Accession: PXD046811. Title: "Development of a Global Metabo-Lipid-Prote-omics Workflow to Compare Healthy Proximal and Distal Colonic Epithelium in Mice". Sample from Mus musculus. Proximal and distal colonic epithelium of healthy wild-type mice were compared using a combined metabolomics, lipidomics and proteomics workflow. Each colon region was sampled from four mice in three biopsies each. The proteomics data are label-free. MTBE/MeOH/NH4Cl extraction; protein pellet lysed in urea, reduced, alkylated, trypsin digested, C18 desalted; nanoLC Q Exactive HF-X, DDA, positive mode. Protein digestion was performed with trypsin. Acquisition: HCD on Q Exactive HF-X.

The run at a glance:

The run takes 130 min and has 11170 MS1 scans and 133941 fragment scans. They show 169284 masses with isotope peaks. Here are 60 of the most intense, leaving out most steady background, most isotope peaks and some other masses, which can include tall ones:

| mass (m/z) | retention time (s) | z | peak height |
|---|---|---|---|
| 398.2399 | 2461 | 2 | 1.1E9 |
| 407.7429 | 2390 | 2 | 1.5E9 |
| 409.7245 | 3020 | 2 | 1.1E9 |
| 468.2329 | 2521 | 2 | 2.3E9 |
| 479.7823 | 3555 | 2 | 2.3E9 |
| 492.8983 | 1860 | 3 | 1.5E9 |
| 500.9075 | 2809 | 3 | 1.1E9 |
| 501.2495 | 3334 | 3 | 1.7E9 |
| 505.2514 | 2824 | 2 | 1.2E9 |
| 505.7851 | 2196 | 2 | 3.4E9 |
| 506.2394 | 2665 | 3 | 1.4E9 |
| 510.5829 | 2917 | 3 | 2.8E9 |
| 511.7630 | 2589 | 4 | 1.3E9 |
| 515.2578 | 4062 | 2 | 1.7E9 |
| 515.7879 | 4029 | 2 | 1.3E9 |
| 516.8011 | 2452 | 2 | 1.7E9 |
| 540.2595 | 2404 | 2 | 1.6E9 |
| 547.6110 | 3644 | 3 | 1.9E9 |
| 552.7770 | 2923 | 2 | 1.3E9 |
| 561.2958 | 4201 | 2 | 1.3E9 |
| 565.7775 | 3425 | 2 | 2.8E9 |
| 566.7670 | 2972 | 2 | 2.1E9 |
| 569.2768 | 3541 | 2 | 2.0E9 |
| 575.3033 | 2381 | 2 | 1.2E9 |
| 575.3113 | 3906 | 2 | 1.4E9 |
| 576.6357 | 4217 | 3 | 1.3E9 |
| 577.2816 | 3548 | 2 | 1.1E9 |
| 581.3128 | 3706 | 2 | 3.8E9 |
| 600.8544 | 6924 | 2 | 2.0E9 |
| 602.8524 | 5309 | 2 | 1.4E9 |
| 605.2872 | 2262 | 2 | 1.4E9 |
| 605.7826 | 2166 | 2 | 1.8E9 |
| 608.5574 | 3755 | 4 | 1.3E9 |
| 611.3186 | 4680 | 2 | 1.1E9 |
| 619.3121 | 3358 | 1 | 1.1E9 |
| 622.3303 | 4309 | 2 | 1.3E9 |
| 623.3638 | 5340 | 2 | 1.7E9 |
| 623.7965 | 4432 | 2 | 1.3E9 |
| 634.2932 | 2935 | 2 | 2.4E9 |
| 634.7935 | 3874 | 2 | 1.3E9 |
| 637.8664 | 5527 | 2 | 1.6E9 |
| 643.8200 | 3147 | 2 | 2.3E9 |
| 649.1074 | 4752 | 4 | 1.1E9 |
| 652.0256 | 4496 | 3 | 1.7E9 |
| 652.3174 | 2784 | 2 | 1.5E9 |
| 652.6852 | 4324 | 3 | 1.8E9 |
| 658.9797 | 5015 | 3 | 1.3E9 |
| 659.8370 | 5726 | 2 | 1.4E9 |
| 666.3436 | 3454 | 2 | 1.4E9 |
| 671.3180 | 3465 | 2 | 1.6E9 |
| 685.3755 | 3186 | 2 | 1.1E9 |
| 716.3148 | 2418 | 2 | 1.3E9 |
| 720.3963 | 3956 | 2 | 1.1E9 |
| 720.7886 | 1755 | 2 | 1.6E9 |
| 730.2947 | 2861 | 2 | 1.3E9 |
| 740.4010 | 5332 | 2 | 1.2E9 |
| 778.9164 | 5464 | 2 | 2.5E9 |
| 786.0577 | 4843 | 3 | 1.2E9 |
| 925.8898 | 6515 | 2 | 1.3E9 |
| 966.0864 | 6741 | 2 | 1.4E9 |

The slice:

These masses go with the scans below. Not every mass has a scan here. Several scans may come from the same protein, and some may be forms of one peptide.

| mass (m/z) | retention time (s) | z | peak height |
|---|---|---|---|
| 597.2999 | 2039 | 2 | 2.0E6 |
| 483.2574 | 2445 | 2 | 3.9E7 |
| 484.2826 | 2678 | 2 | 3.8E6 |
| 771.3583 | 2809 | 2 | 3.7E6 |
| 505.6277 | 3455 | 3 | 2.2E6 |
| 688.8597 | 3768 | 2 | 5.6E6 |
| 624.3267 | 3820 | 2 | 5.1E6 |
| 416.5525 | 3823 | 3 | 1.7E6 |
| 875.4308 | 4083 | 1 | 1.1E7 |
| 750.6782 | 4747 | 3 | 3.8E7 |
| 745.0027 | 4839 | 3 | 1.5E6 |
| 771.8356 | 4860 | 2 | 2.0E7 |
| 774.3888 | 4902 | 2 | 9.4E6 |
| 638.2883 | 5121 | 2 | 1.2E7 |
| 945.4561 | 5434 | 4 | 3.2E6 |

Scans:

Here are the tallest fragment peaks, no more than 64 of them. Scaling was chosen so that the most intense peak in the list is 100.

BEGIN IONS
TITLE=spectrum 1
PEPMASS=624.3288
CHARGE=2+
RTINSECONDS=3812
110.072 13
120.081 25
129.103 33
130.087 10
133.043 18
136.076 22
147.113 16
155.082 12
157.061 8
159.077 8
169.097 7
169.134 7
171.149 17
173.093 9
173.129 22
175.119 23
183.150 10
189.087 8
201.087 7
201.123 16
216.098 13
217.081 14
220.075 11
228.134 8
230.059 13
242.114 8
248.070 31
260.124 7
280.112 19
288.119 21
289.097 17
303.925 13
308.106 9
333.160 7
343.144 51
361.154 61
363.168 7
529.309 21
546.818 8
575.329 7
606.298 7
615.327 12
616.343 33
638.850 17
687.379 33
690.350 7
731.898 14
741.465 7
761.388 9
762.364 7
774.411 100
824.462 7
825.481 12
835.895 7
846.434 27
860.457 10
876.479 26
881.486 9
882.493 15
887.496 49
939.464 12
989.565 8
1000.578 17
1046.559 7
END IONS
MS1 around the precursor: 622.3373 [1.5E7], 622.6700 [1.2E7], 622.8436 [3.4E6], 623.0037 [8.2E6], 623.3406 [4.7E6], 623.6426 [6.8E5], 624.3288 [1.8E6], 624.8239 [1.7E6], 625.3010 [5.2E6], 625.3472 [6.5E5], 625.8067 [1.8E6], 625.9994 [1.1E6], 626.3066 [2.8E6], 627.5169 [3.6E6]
Peak assignments: [(774.411, "y8+"), (361.154, "b3+"), (343.144, "b3-H2O+"), (887.496, "y9+"), (616.343, "y6+"), (687.379, "y7+"), (248.070, "b2+"), (175.119, "y1+"), (173.129, "int(SL-CO)"), (529.309, "y5+"), (133.043, "a1+"), (1000.578, "y10+"), (201.123, "int(SL)"), (230.059, "b2-H2O+"), (220.075, "a2+"), (159.077, "int(SA)"), (169.097, "int(PA)"), (333.160, "a3+")]
Rank 1: C[Carbamidomethyl]SLLSASPASVR
Confidence: 0.90
Protein: NHS-like protein 3 (Nhsl3, A2A7S8)

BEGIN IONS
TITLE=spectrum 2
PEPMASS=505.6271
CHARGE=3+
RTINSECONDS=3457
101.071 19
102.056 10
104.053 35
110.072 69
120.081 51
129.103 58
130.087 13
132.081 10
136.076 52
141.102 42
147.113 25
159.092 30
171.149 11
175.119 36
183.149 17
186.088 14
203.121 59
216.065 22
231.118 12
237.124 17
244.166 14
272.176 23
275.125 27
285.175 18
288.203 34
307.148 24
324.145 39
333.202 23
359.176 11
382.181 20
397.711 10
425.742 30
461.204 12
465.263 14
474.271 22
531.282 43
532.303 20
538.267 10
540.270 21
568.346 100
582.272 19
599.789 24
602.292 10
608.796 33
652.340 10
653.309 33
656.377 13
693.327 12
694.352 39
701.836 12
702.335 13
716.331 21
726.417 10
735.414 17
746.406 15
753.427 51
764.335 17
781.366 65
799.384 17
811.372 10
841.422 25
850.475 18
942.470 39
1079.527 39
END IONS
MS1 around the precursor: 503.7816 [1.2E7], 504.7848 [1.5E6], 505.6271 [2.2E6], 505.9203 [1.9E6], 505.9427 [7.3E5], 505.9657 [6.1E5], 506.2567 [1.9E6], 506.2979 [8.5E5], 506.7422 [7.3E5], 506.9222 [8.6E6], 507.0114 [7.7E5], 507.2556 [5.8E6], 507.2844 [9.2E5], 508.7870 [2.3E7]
Peak assignments: [(568.346, "b6+"), (753.427, "y7+"), (175.119, "y1+"), (425.742, "y8++"), (272.176, "y2+"), (333.202, "b7++"), (474.271, "y9++"), (285.175, "y5++"), (850.475, "y8+"), (735.414, "y7-H2O+"), (465.263, "b10-NH3++"), (656.377, "y6+")]
Rank 1: KPSVGVPPPSPSLPR
Confidence: 0.99
Protein: NHS-like protein 3 (Nhsl3, A2A7S8)

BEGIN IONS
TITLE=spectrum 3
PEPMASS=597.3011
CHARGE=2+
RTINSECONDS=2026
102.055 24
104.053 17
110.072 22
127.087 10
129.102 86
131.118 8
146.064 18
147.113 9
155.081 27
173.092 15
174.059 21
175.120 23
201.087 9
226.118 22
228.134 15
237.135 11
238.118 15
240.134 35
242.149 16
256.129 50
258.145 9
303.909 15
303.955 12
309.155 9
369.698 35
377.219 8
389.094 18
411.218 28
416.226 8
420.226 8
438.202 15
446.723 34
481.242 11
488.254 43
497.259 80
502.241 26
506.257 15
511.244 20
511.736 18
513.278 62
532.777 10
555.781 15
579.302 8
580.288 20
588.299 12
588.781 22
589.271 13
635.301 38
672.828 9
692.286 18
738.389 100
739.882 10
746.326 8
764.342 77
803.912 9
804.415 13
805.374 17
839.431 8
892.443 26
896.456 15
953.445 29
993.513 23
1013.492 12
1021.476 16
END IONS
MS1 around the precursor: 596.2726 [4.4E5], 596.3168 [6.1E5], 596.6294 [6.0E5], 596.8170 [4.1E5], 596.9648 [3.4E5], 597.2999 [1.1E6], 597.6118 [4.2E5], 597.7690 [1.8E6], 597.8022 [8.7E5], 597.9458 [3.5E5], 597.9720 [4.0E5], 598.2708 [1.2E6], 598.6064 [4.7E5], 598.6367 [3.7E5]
Peak assignments: [(738.389, "y7+"), (497.259, "y10++"), (513.278, "y5+"), (256.129, "int(PGT)"), (488.254, "y10-H2O++"), (369.698, "y7++"), (411.218, "y8-H2O++"), (102.055, "a1+"), (993.513, "y10+"), (175.120, "y1+"), (588.781, "p-NH3++"), (226.118, "int(APG)"), (438.202, "b5-H2O+"), (173.092, "a2+"), (896.456, "y9+"), (238.118, "int(PGT-H2O)"), (588.299, "p-H2O++"), (481.242, "int(PGTPQ)"), (532.777, "y11++"), (201.087, "b2+"), (839.431, "y8+"), (420.226, "y8++"), (416.226, "y4+")]
Rank 1: EAPGTPQPPGSR
Confidence: 0.99
Protein: NHS-like protein 3 (Nhsl3, A2A7S8)

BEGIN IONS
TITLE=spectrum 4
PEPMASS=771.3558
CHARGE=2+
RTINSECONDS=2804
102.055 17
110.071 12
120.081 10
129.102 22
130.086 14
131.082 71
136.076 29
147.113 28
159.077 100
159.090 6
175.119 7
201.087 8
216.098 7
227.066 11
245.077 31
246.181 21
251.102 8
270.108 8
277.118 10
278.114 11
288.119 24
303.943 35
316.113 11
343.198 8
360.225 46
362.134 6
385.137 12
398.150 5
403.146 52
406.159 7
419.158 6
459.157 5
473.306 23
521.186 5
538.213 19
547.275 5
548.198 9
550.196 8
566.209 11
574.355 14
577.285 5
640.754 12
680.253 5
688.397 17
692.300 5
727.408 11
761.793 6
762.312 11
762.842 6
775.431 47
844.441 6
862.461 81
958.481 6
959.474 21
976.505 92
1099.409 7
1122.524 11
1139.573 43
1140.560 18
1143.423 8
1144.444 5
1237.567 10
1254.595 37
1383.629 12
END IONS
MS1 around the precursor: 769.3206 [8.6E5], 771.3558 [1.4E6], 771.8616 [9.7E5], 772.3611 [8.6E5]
Peak assignments: [(159.077, "b2+"), (976.505, "y9+"), (862.461, "y8+"), (131.082, "a2+"), (403.146, "b4+"), (775.431, "y7+"), (360.225, "y3+"), (1139.573, "y10+"), (1254.595, "y11+"), (245.077, "int(ED)"), (136.076, "immonium Y"), (147.113, "y1+"), (288.119, "b3+"), (473.306, "y4+"), (129.102, "y1-H2O+"), (246.181, "y2+"), (959.474, "y9-NH3+"), (538.213, "a5+"), (102.055, "immonium E"), (688.397, "y6+"), (574.355, "y5+"), (130.086, "y1-NH3+"), (1383.629, "y12+"), (385.137, "b4-H2O+"), (566.209, "b5+"), (316.113, "int(AED)"), (227.066, "int(ED-H2O)"), (278.114, "int(YN)"), (1237.567, "y11-NH3+"), (548.198, "b5-H2O+"), (201.087, "int(AE)"), (270.108, "b3-H2O+"), (343.198, "y3-NH3+"), (216.098, "int(NT)"), (762.842, "p-NH3++"), (680.253, "b6+")]
Rank 1: SAEDYNSSNTLNVK
Confidence: 0.99
Protein: Serine/threonine-protein kinase PAK 1 (Pak1, O88643)

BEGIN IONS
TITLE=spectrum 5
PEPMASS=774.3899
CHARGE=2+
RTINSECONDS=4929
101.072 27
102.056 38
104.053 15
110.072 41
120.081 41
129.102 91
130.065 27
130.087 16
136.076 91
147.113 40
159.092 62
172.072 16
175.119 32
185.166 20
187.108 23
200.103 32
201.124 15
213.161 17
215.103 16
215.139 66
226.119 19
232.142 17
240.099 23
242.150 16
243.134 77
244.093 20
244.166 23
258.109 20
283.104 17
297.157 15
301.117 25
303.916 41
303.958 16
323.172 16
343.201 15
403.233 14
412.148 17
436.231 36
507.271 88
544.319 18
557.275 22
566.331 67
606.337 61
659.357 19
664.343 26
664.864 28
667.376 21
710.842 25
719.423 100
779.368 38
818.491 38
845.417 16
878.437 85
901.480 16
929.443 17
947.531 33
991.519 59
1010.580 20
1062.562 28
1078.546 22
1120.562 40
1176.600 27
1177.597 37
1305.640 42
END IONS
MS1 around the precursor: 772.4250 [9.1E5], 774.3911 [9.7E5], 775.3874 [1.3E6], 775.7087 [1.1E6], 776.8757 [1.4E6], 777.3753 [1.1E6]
Peak assignments: [(719.423, "y7+"), (507.271, "y5+"), (243.134, "b2+"), (215.139, "a2+"), (606.337, "y6+"), (1305.640, "y12+"), (120.081, "immonium F"), (818.491, "y8+"), (102.056, "immonium E"), (1177.597, "y11+ isotope"), (436.231, "y4+"), (947.531, "y9+"), (175.119, "y1+"), (1062.562, "y10+"), (1176.600, "y11+"), (232.142, "y2+")]
Rank 1: IEENDEVLVAGFGR
Confidence: 0.99
Protein: Small ribosomal subunit protein uS12 (Rps23, P62267)

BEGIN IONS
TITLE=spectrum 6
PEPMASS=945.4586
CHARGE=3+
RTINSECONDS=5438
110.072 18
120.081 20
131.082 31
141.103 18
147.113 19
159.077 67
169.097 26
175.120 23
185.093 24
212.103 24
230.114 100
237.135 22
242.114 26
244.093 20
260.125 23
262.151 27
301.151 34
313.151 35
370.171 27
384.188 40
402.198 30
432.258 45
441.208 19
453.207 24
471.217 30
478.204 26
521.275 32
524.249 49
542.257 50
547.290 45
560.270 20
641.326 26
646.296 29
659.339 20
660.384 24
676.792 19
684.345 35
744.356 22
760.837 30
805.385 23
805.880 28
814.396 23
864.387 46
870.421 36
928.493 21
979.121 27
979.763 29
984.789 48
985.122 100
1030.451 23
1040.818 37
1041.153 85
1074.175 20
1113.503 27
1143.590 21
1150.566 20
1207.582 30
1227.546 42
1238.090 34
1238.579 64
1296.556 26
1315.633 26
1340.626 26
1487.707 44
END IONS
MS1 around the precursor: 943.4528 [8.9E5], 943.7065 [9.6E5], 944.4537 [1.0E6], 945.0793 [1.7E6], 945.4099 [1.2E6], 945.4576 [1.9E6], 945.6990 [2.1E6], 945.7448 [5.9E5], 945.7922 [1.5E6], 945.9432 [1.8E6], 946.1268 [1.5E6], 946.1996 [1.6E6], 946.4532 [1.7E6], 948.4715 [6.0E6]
Peak assignments: [(547.290, "b6+"), (521.275, "y4+"), (1207.582, "b13+"), (805.880, "y14-NH3++"), (1315.633, "y11+"), (1340.626, "y26-NH3++"), (660.384, "b7+"), (805.385, "y14-H2O++"), (814.396, "y14++"), (237.135, "b2+"), (1143.590, "y9+"), (928.493, "y7+"), (1150.566, "b12+"), (120.081, "immonium F"), (147.113, "y1+"), (110.072, "immonium H")]
Rank 1: HVGPGVLSM[Oxidation]ANAGPNTN[Deamidated]GSQFFIC[Carbamidomethyl]TIK
Confidence: 0.80
Protein: Peptidyl-prolyl cis-trans isomerase F, mitochondrial (Ppif, Q99KR7), if the peptide is right

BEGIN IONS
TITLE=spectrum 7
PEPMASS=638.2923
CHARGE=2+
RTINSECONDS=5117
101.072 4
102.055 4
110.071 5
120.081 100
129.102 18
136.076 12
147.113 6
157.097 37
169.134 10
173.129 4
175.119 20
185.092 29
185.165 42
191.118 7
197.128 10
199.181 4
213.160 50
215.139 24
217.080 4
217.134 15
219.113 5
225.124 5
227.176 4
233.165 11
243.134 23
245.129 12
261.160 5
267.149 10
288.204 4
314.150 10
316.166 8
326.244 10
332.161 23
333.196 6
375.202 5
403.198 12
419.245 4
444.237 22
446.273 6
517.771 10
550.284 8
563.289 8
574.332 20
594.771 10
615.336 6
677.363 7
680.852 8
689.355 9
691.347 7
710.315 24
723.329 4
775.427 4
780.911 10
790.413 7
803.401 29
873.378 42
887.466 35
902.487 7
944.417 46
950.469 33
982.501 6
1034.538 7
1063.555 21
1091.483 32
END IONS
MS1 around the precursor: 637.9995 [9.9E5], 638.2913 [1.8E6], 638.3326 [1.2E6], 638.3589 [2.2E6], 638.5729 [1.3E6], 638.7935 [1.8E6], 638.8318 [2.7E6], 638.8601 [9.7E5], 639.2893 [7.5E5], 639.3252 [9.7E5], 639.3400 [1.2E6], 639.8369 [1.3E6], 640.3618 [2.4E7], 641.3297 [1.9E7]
Peak assignments: [(120.081, "immonium F"), (944.417, "y7+"), (873.378, "y6+"), (157.097, "a2+"), (1091.483, "y8+"), (185.092, "b2+"), (710.315, "y5+"), (332.161, "b3+"), (175.119, "y1+"), (217.134, "int(PF-CO)"), (136.076, "immonium Y"), (403.198, "b4+"), (245.129, "int(PF)"), (314.150, "b3-H2O+"), (594.771, "y9++"), (550.284, "y4+"), (316.166, "int(PFA)"), (191.118, "int(FA-CO)"), (219.113, "int(FA)"), (375.202, "a4+"), (288.204, "y2+"), (419.245, "y3+")]
Rank 1: SPFAYC[Carbamidomethyl]MMIR
Confidence: 0.90
Protein: Coatomer subunit gamma-1 (Copg1, Q9QZE5)
Likely interfering peptide: ELFPVQMEGVK, charge 2, m/z 638.84; its peaks: y1+ 147.113, b2+ 243.134, y5+ 563.289, y6+ 691.347, y7+ 790.413, y8+ 887.466, y9+ 1034.538

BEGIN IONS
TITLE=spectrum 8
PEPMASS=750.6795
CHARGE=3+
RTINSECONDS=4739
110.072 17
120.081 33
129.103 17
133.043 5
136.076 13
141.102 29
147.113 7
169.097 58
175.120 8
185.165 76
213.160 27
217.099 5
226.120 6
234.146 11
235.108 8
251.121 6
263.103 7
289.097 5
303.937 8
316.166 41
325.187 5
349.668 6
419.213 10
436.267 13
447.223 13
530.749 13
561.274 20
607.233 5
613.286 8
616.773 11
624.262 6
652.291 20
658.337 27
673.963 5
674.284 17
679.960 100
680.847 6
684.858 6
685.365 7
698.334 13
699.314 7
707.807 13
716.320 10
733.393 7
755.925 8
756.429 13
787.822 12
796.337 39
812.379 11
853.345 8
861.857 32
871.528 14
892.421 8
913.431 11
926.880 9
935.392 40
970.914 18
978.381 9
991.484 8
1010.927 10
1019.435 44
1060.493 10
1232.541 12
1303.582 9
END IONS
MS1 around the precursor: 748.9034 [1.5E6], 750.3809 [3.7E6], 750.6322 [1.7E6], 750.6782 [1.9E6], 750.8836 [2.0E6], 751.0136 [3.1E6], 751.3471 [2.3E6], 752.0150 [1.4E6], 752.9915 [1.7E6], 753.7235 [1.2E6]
Peak assignments: [(679.960, "y19+++"), (185.165, "a2+"), (169.097, "int(PA)"), (1019.435, "y19++"), (316.166, "int(PAF)"), (935.392, "y17++"), (796.337, "y15++"), (120.081, "immonium F"), (861.857, "y16++"), (141.102, "int(PA-CO)"), (213.160, "b2+"), (561.274, "y6+"), (652.291, "y13++"), (970.914, "y18++"), (110.072, "immonium H"), (707.807, "y14-NH3++"), (698.334, "y7+"), (530.749, "y10++"), (1232.541, "y12+"), (787.822, "y15-NH3++"), (616.773, "y12++"), (812.379, "y8+"), (913.431, "y9+"), (1010.927, "y19-NH3++"), (716.320, "y14++"), (1060.493, "y10+"), (926.880, "y17-NH3++"), (1303.582, "y13+"), (235.108, "int(DF-CO)"), (853.345, "y16-NH3++"), (175.120, "y1+"), (263.103, "int(DF)"), (349.668, "y7++"), (607.233, "int(PAFMC[Carbamidomethyl])"), (133.043, "immonium C(cam)"), (289.097, "int(C[Carbamidomethyl]Q)")]
Rank 1: VIPAFMC[Carbamidomethyl]QAGDFTNHNGTGGR
Confidence: 0.99
Protein: Peptidyl-prolyl cis-trans isomerase F, mitochondrial (Ppif, Q99KR7)

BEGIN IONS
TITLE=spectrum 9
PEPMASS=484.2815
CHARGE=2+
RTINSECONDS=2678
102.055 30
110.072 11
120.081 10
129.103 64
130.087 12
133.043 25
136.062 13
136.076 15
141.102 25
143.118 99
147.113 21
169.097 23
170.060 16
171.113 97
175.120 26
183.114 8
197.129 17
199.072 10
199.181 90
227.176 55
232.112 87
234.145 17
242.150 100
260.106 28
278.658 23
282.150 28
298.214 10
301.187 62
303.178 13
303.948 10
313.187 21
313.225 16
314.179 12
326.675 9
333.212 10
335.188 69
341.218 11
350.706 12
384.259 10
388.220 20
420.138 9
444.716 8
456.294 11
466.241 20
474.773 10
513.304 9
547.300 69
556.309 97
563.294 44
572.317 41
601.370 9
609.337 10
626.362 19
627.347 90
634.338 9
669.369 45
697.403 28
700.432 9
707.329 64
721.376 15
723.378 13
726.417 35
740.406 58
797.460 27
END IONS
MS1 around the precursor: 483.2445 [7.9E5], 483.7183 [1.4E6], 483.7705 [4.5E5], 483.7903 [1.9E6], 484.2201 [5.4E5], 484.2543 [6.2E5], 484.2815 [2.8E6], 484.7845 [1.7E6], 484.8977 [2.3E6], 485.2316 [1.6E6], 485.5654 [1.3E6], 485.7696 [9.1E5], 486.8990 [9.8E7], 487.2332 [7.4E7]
Peak assignments: [(242.150, "b3+"), (143.118, "a2+"), (556.309, "y6+"), (171.113, "b2+"), (627.347, "y7+"), (129.103, "y1-H2O+"), (301.187, "y3+"), (726.417, "y8+"), (797.460, "y9+"), (278.658, "y6++"), (147.113, "y1+"), (388.220, "y4+"), (313.225, "a4+"), (314.179, "y7++"), (130.087, "y1-NH3+"), (341.218, "b4+"), (609.337, "y7-H2O+")]
Rank 1: GLAVAPASPGK
Confidence: 0.99
Protein: NHS-like protein 3 (Nhsl3, A2A7S8)
Likely interfering peptide: DGKLVSESSDVVSK, charge 3, m/z 483.92; its peaks: y2+ 234.145, y3+ 333.212, b5+ 513.304, y6+ 634.338, y7+ 721.376

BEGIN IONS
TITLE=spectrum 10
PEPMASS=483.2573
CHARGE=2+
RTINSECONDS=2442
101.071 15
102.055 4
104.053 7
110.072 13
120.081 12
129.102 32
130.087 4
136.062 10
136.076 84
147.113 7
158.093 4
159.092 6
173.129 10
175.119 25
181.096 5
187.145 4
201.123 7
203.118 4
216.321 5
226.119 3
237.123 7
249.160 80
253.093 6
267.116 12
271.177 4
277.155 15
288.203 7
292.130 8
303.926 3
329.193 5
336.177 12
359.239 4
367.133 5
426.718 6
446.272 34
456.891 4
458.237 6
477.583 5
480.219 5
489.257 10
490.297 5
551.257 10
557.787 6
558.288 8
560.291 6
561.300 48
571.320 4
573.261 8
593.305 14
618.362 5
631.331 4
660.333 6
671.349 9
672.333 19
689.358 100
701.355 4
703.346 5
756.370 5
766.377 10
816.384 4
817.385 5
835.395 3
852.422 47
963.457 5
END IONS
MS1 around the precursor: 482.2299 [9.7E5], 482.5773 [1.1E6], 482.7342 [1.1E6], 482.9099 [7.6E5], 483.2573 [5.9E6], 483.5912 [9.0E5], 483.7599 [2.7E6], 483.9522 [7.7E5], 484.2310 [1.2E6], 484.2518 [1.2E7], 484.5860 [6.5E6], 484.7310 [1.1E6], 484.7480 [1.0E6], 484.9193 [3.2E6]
Peak assignments: [(689.358, "y6+"), (136.076, "immonium Y"), (249.160, "a2+"), (561.300, "y5+"), (852.422, "y7+"), (446.272, "y4+"), (175.119, "y1+"), (672.333, "y6-NH3+"), (101.071, "immonium Q"), (277.155, "b2+"), (336.177, "y6-H2O++"), (671.349, "y6-H2O+"), (292.130, "int(YQ)"), (288.203, "y2+"), (426.718, "y7++"), (158.093, "y1-NH3+"), (359.239, "y3+"), (271.177, "y2-NH3+"), (835.395, "y7-NH3+")]
Rank 1: IYQDSALR
Confidence: 0.99
Protein: Arpin (Arpin, Q9D0A3)
Likely interfering peptide: DNHLAPGQQTTLR, charge 3, m/z 484.25; its peaks: b3+ 367.133, b4+ 480.219, y4+ 490.297, b5+ 551.257, y5+ 618.362

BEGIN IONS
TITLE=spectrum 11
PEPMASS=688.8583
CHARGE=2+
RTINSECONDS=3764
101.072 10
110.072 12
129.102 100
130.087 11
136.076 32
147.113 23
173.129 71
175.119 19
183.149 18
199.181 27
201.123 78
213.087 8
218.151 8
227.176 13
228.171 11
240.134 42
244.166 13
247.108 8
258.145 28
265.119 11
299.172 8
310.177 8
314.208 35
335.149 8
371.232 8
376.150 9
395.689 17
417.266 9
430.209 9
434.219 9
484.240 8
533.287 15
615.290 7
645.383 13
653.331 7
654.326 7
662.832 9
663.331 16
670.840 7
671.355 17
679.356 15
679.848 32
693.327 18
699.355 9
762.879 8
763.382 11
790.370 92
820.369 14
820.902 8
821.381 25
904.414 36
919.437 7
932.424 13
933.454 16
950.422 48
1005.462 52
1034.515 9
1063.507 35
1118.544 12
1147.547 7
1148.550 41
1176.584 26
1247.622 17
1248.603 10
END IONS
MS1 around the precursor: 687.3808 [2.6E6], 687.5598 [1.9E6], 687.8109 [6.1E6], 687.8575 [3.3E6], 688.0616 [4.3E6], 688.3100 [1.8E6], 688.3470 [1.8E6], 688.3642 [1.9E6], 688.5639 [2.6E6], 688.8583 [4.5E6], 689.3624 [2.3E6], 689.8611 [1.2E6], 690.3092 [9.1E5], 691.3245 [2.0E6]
Peak assignments: [(129.102, "y1-H2O+"), (201.123, "y2-NH3+"), (314.208, "y3-NH3+"), (679.848, "p-H2O++"), (147.113, "y1+"), (533.287, "y5+"), (130.087, "y1-NH3+"), (430.209, "b4+"), (218.151, "y2+")]
Rank 1: TRGDGPFIDSLAK
Confidence: 0.70
Runners-up: KELDTIQEC[Carbamidomethyl]IK (prob. 0.05)
More than one sequence is compatible with the scan.
Protein: Arpin (Arpin, Q9D0A3), if the peptide is right
Likely interfering peptide: GSIITNPC[Carbamidomethyl]VVC[Carbamidomethyl]R, charge 2, m/z 688.35; its peaks: y1+ 175.119, b3+ 258.145, y2+ 335.149, y3+ 434.219, y6+ 790.370, y7+ 904.414, y8+ 1005.462, y9+ 1118.544

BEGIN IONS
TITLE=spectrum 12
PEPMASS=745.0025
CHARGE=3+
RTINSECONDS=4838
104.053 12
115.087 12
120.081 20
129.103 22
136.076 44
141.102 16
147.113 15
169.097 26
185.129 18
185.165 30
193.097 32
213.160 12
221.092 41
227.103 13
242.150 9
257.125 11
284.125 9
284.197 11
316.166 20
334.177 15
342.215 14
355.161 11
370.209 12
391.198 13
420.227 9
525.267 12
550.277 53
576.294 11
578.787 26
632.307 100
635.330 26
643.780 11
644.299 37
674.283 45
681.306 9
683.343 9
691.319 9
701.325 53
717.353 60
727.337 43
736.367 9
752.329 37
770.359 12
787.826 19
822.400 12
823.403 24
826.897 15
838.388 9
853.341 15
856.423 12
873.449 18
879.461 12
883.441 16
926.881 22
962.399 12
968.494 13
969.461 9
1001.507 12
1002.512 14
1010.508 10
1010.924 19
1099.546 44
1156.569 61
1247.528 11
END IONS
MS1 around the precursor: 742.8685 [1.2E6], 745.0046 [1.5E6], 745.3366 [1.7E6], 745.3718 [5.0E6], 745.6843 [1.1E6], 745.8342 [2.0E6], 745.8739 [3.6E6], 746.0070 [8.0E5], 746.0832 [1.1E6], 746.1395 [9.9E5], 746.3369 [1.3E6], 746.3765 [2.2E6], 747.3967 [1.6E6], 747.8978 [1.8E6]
Peak assignments: [(674.283, "y19+++"), (185.165, "a2+"), (926.881, "y17++"), (120.081, "immonium F"), (1010.924, "y19++"), (787.826, "y15++"), (853.341, "y16++"), (104.053, "immonium M"), (962.399, "y18++"), (213.160, "b2+"), (643.780, "y13++"), (681.306, "y7+")]
Rank 1: VIPAFMC[Carbamidomethyl]QAGDFTNHN[Ammonia-loss]GTGGR
Confidence: 0.25
Runners-up: VIPAFMC[Carbamidomethyl]QAGDFTN[Ammonia-loss]HNGTGGR (prob. 0.05)
Localization is not certain.
Protein: Peptidyl-prolyl cis-trans isomerase F, mitochondrial (Ppif, Q99KR7), if the peptide is right

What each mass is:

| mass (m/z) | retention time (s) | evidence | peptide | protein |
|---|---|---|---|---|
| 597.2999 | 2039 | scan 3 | EAPGTPQPPGSR | Nhsl3 |
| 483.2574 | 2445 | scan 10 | IYQDSALR | Arpin |
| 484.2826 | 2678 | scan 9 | GLAVAPASPGK | Nhsl3 |
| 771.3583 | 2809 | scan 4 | SAEDYNSSNTLNVK | Pak1 |
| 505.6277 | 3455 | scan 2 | KPSVGVPPPSPSLPR | Nhsl3 |
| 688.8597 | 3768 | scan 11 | TRGDGPFIDSLAK (uncertain) | Arpin, if the peptide is right |
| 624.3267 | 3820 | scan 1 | C[Carbamidomethyl]SLLSASPASVR | Nhsl3 |
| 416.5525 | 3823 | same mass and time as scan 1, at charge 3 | C[Carbamidomethyl]SLLSASPASVR | Nhsl3 |
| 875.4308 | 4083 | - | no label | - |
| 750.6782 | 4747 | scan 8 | VIPAFMC[Carbamidomethyl]QAGDFTNHNGTGGR | Ppif |
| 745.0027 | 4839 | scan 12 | VIPAFMC[Carbamidomethyl]QAGDFTNHN[Ammonia-loss]GTGGR (only a guess) | Ppif, if the peptide is right |
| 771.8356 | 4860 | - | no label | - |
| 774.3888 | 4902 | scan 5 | IEENDEVLVAGFGR | Rps23 |
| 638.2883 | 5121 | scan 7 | SPFAYC[Carbamidomethyl]MMIR | Copg1 |
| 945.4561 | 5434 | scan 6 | HVGPGVLSM[Oxidation]ANAGPNTN[Deamidated]GSQFFIC[Carbamidomethyl]TIK (uncertain) | Ppif, if the peptide is right |

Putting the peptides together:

- Scans 1, 2, 3 and 9: 4 peptides of NHS-like protein 3 (Nhsl3, A2A7S8). These scans cover residues 179-190, 319-330, 536-546 and 950-964 of its 1013 residues.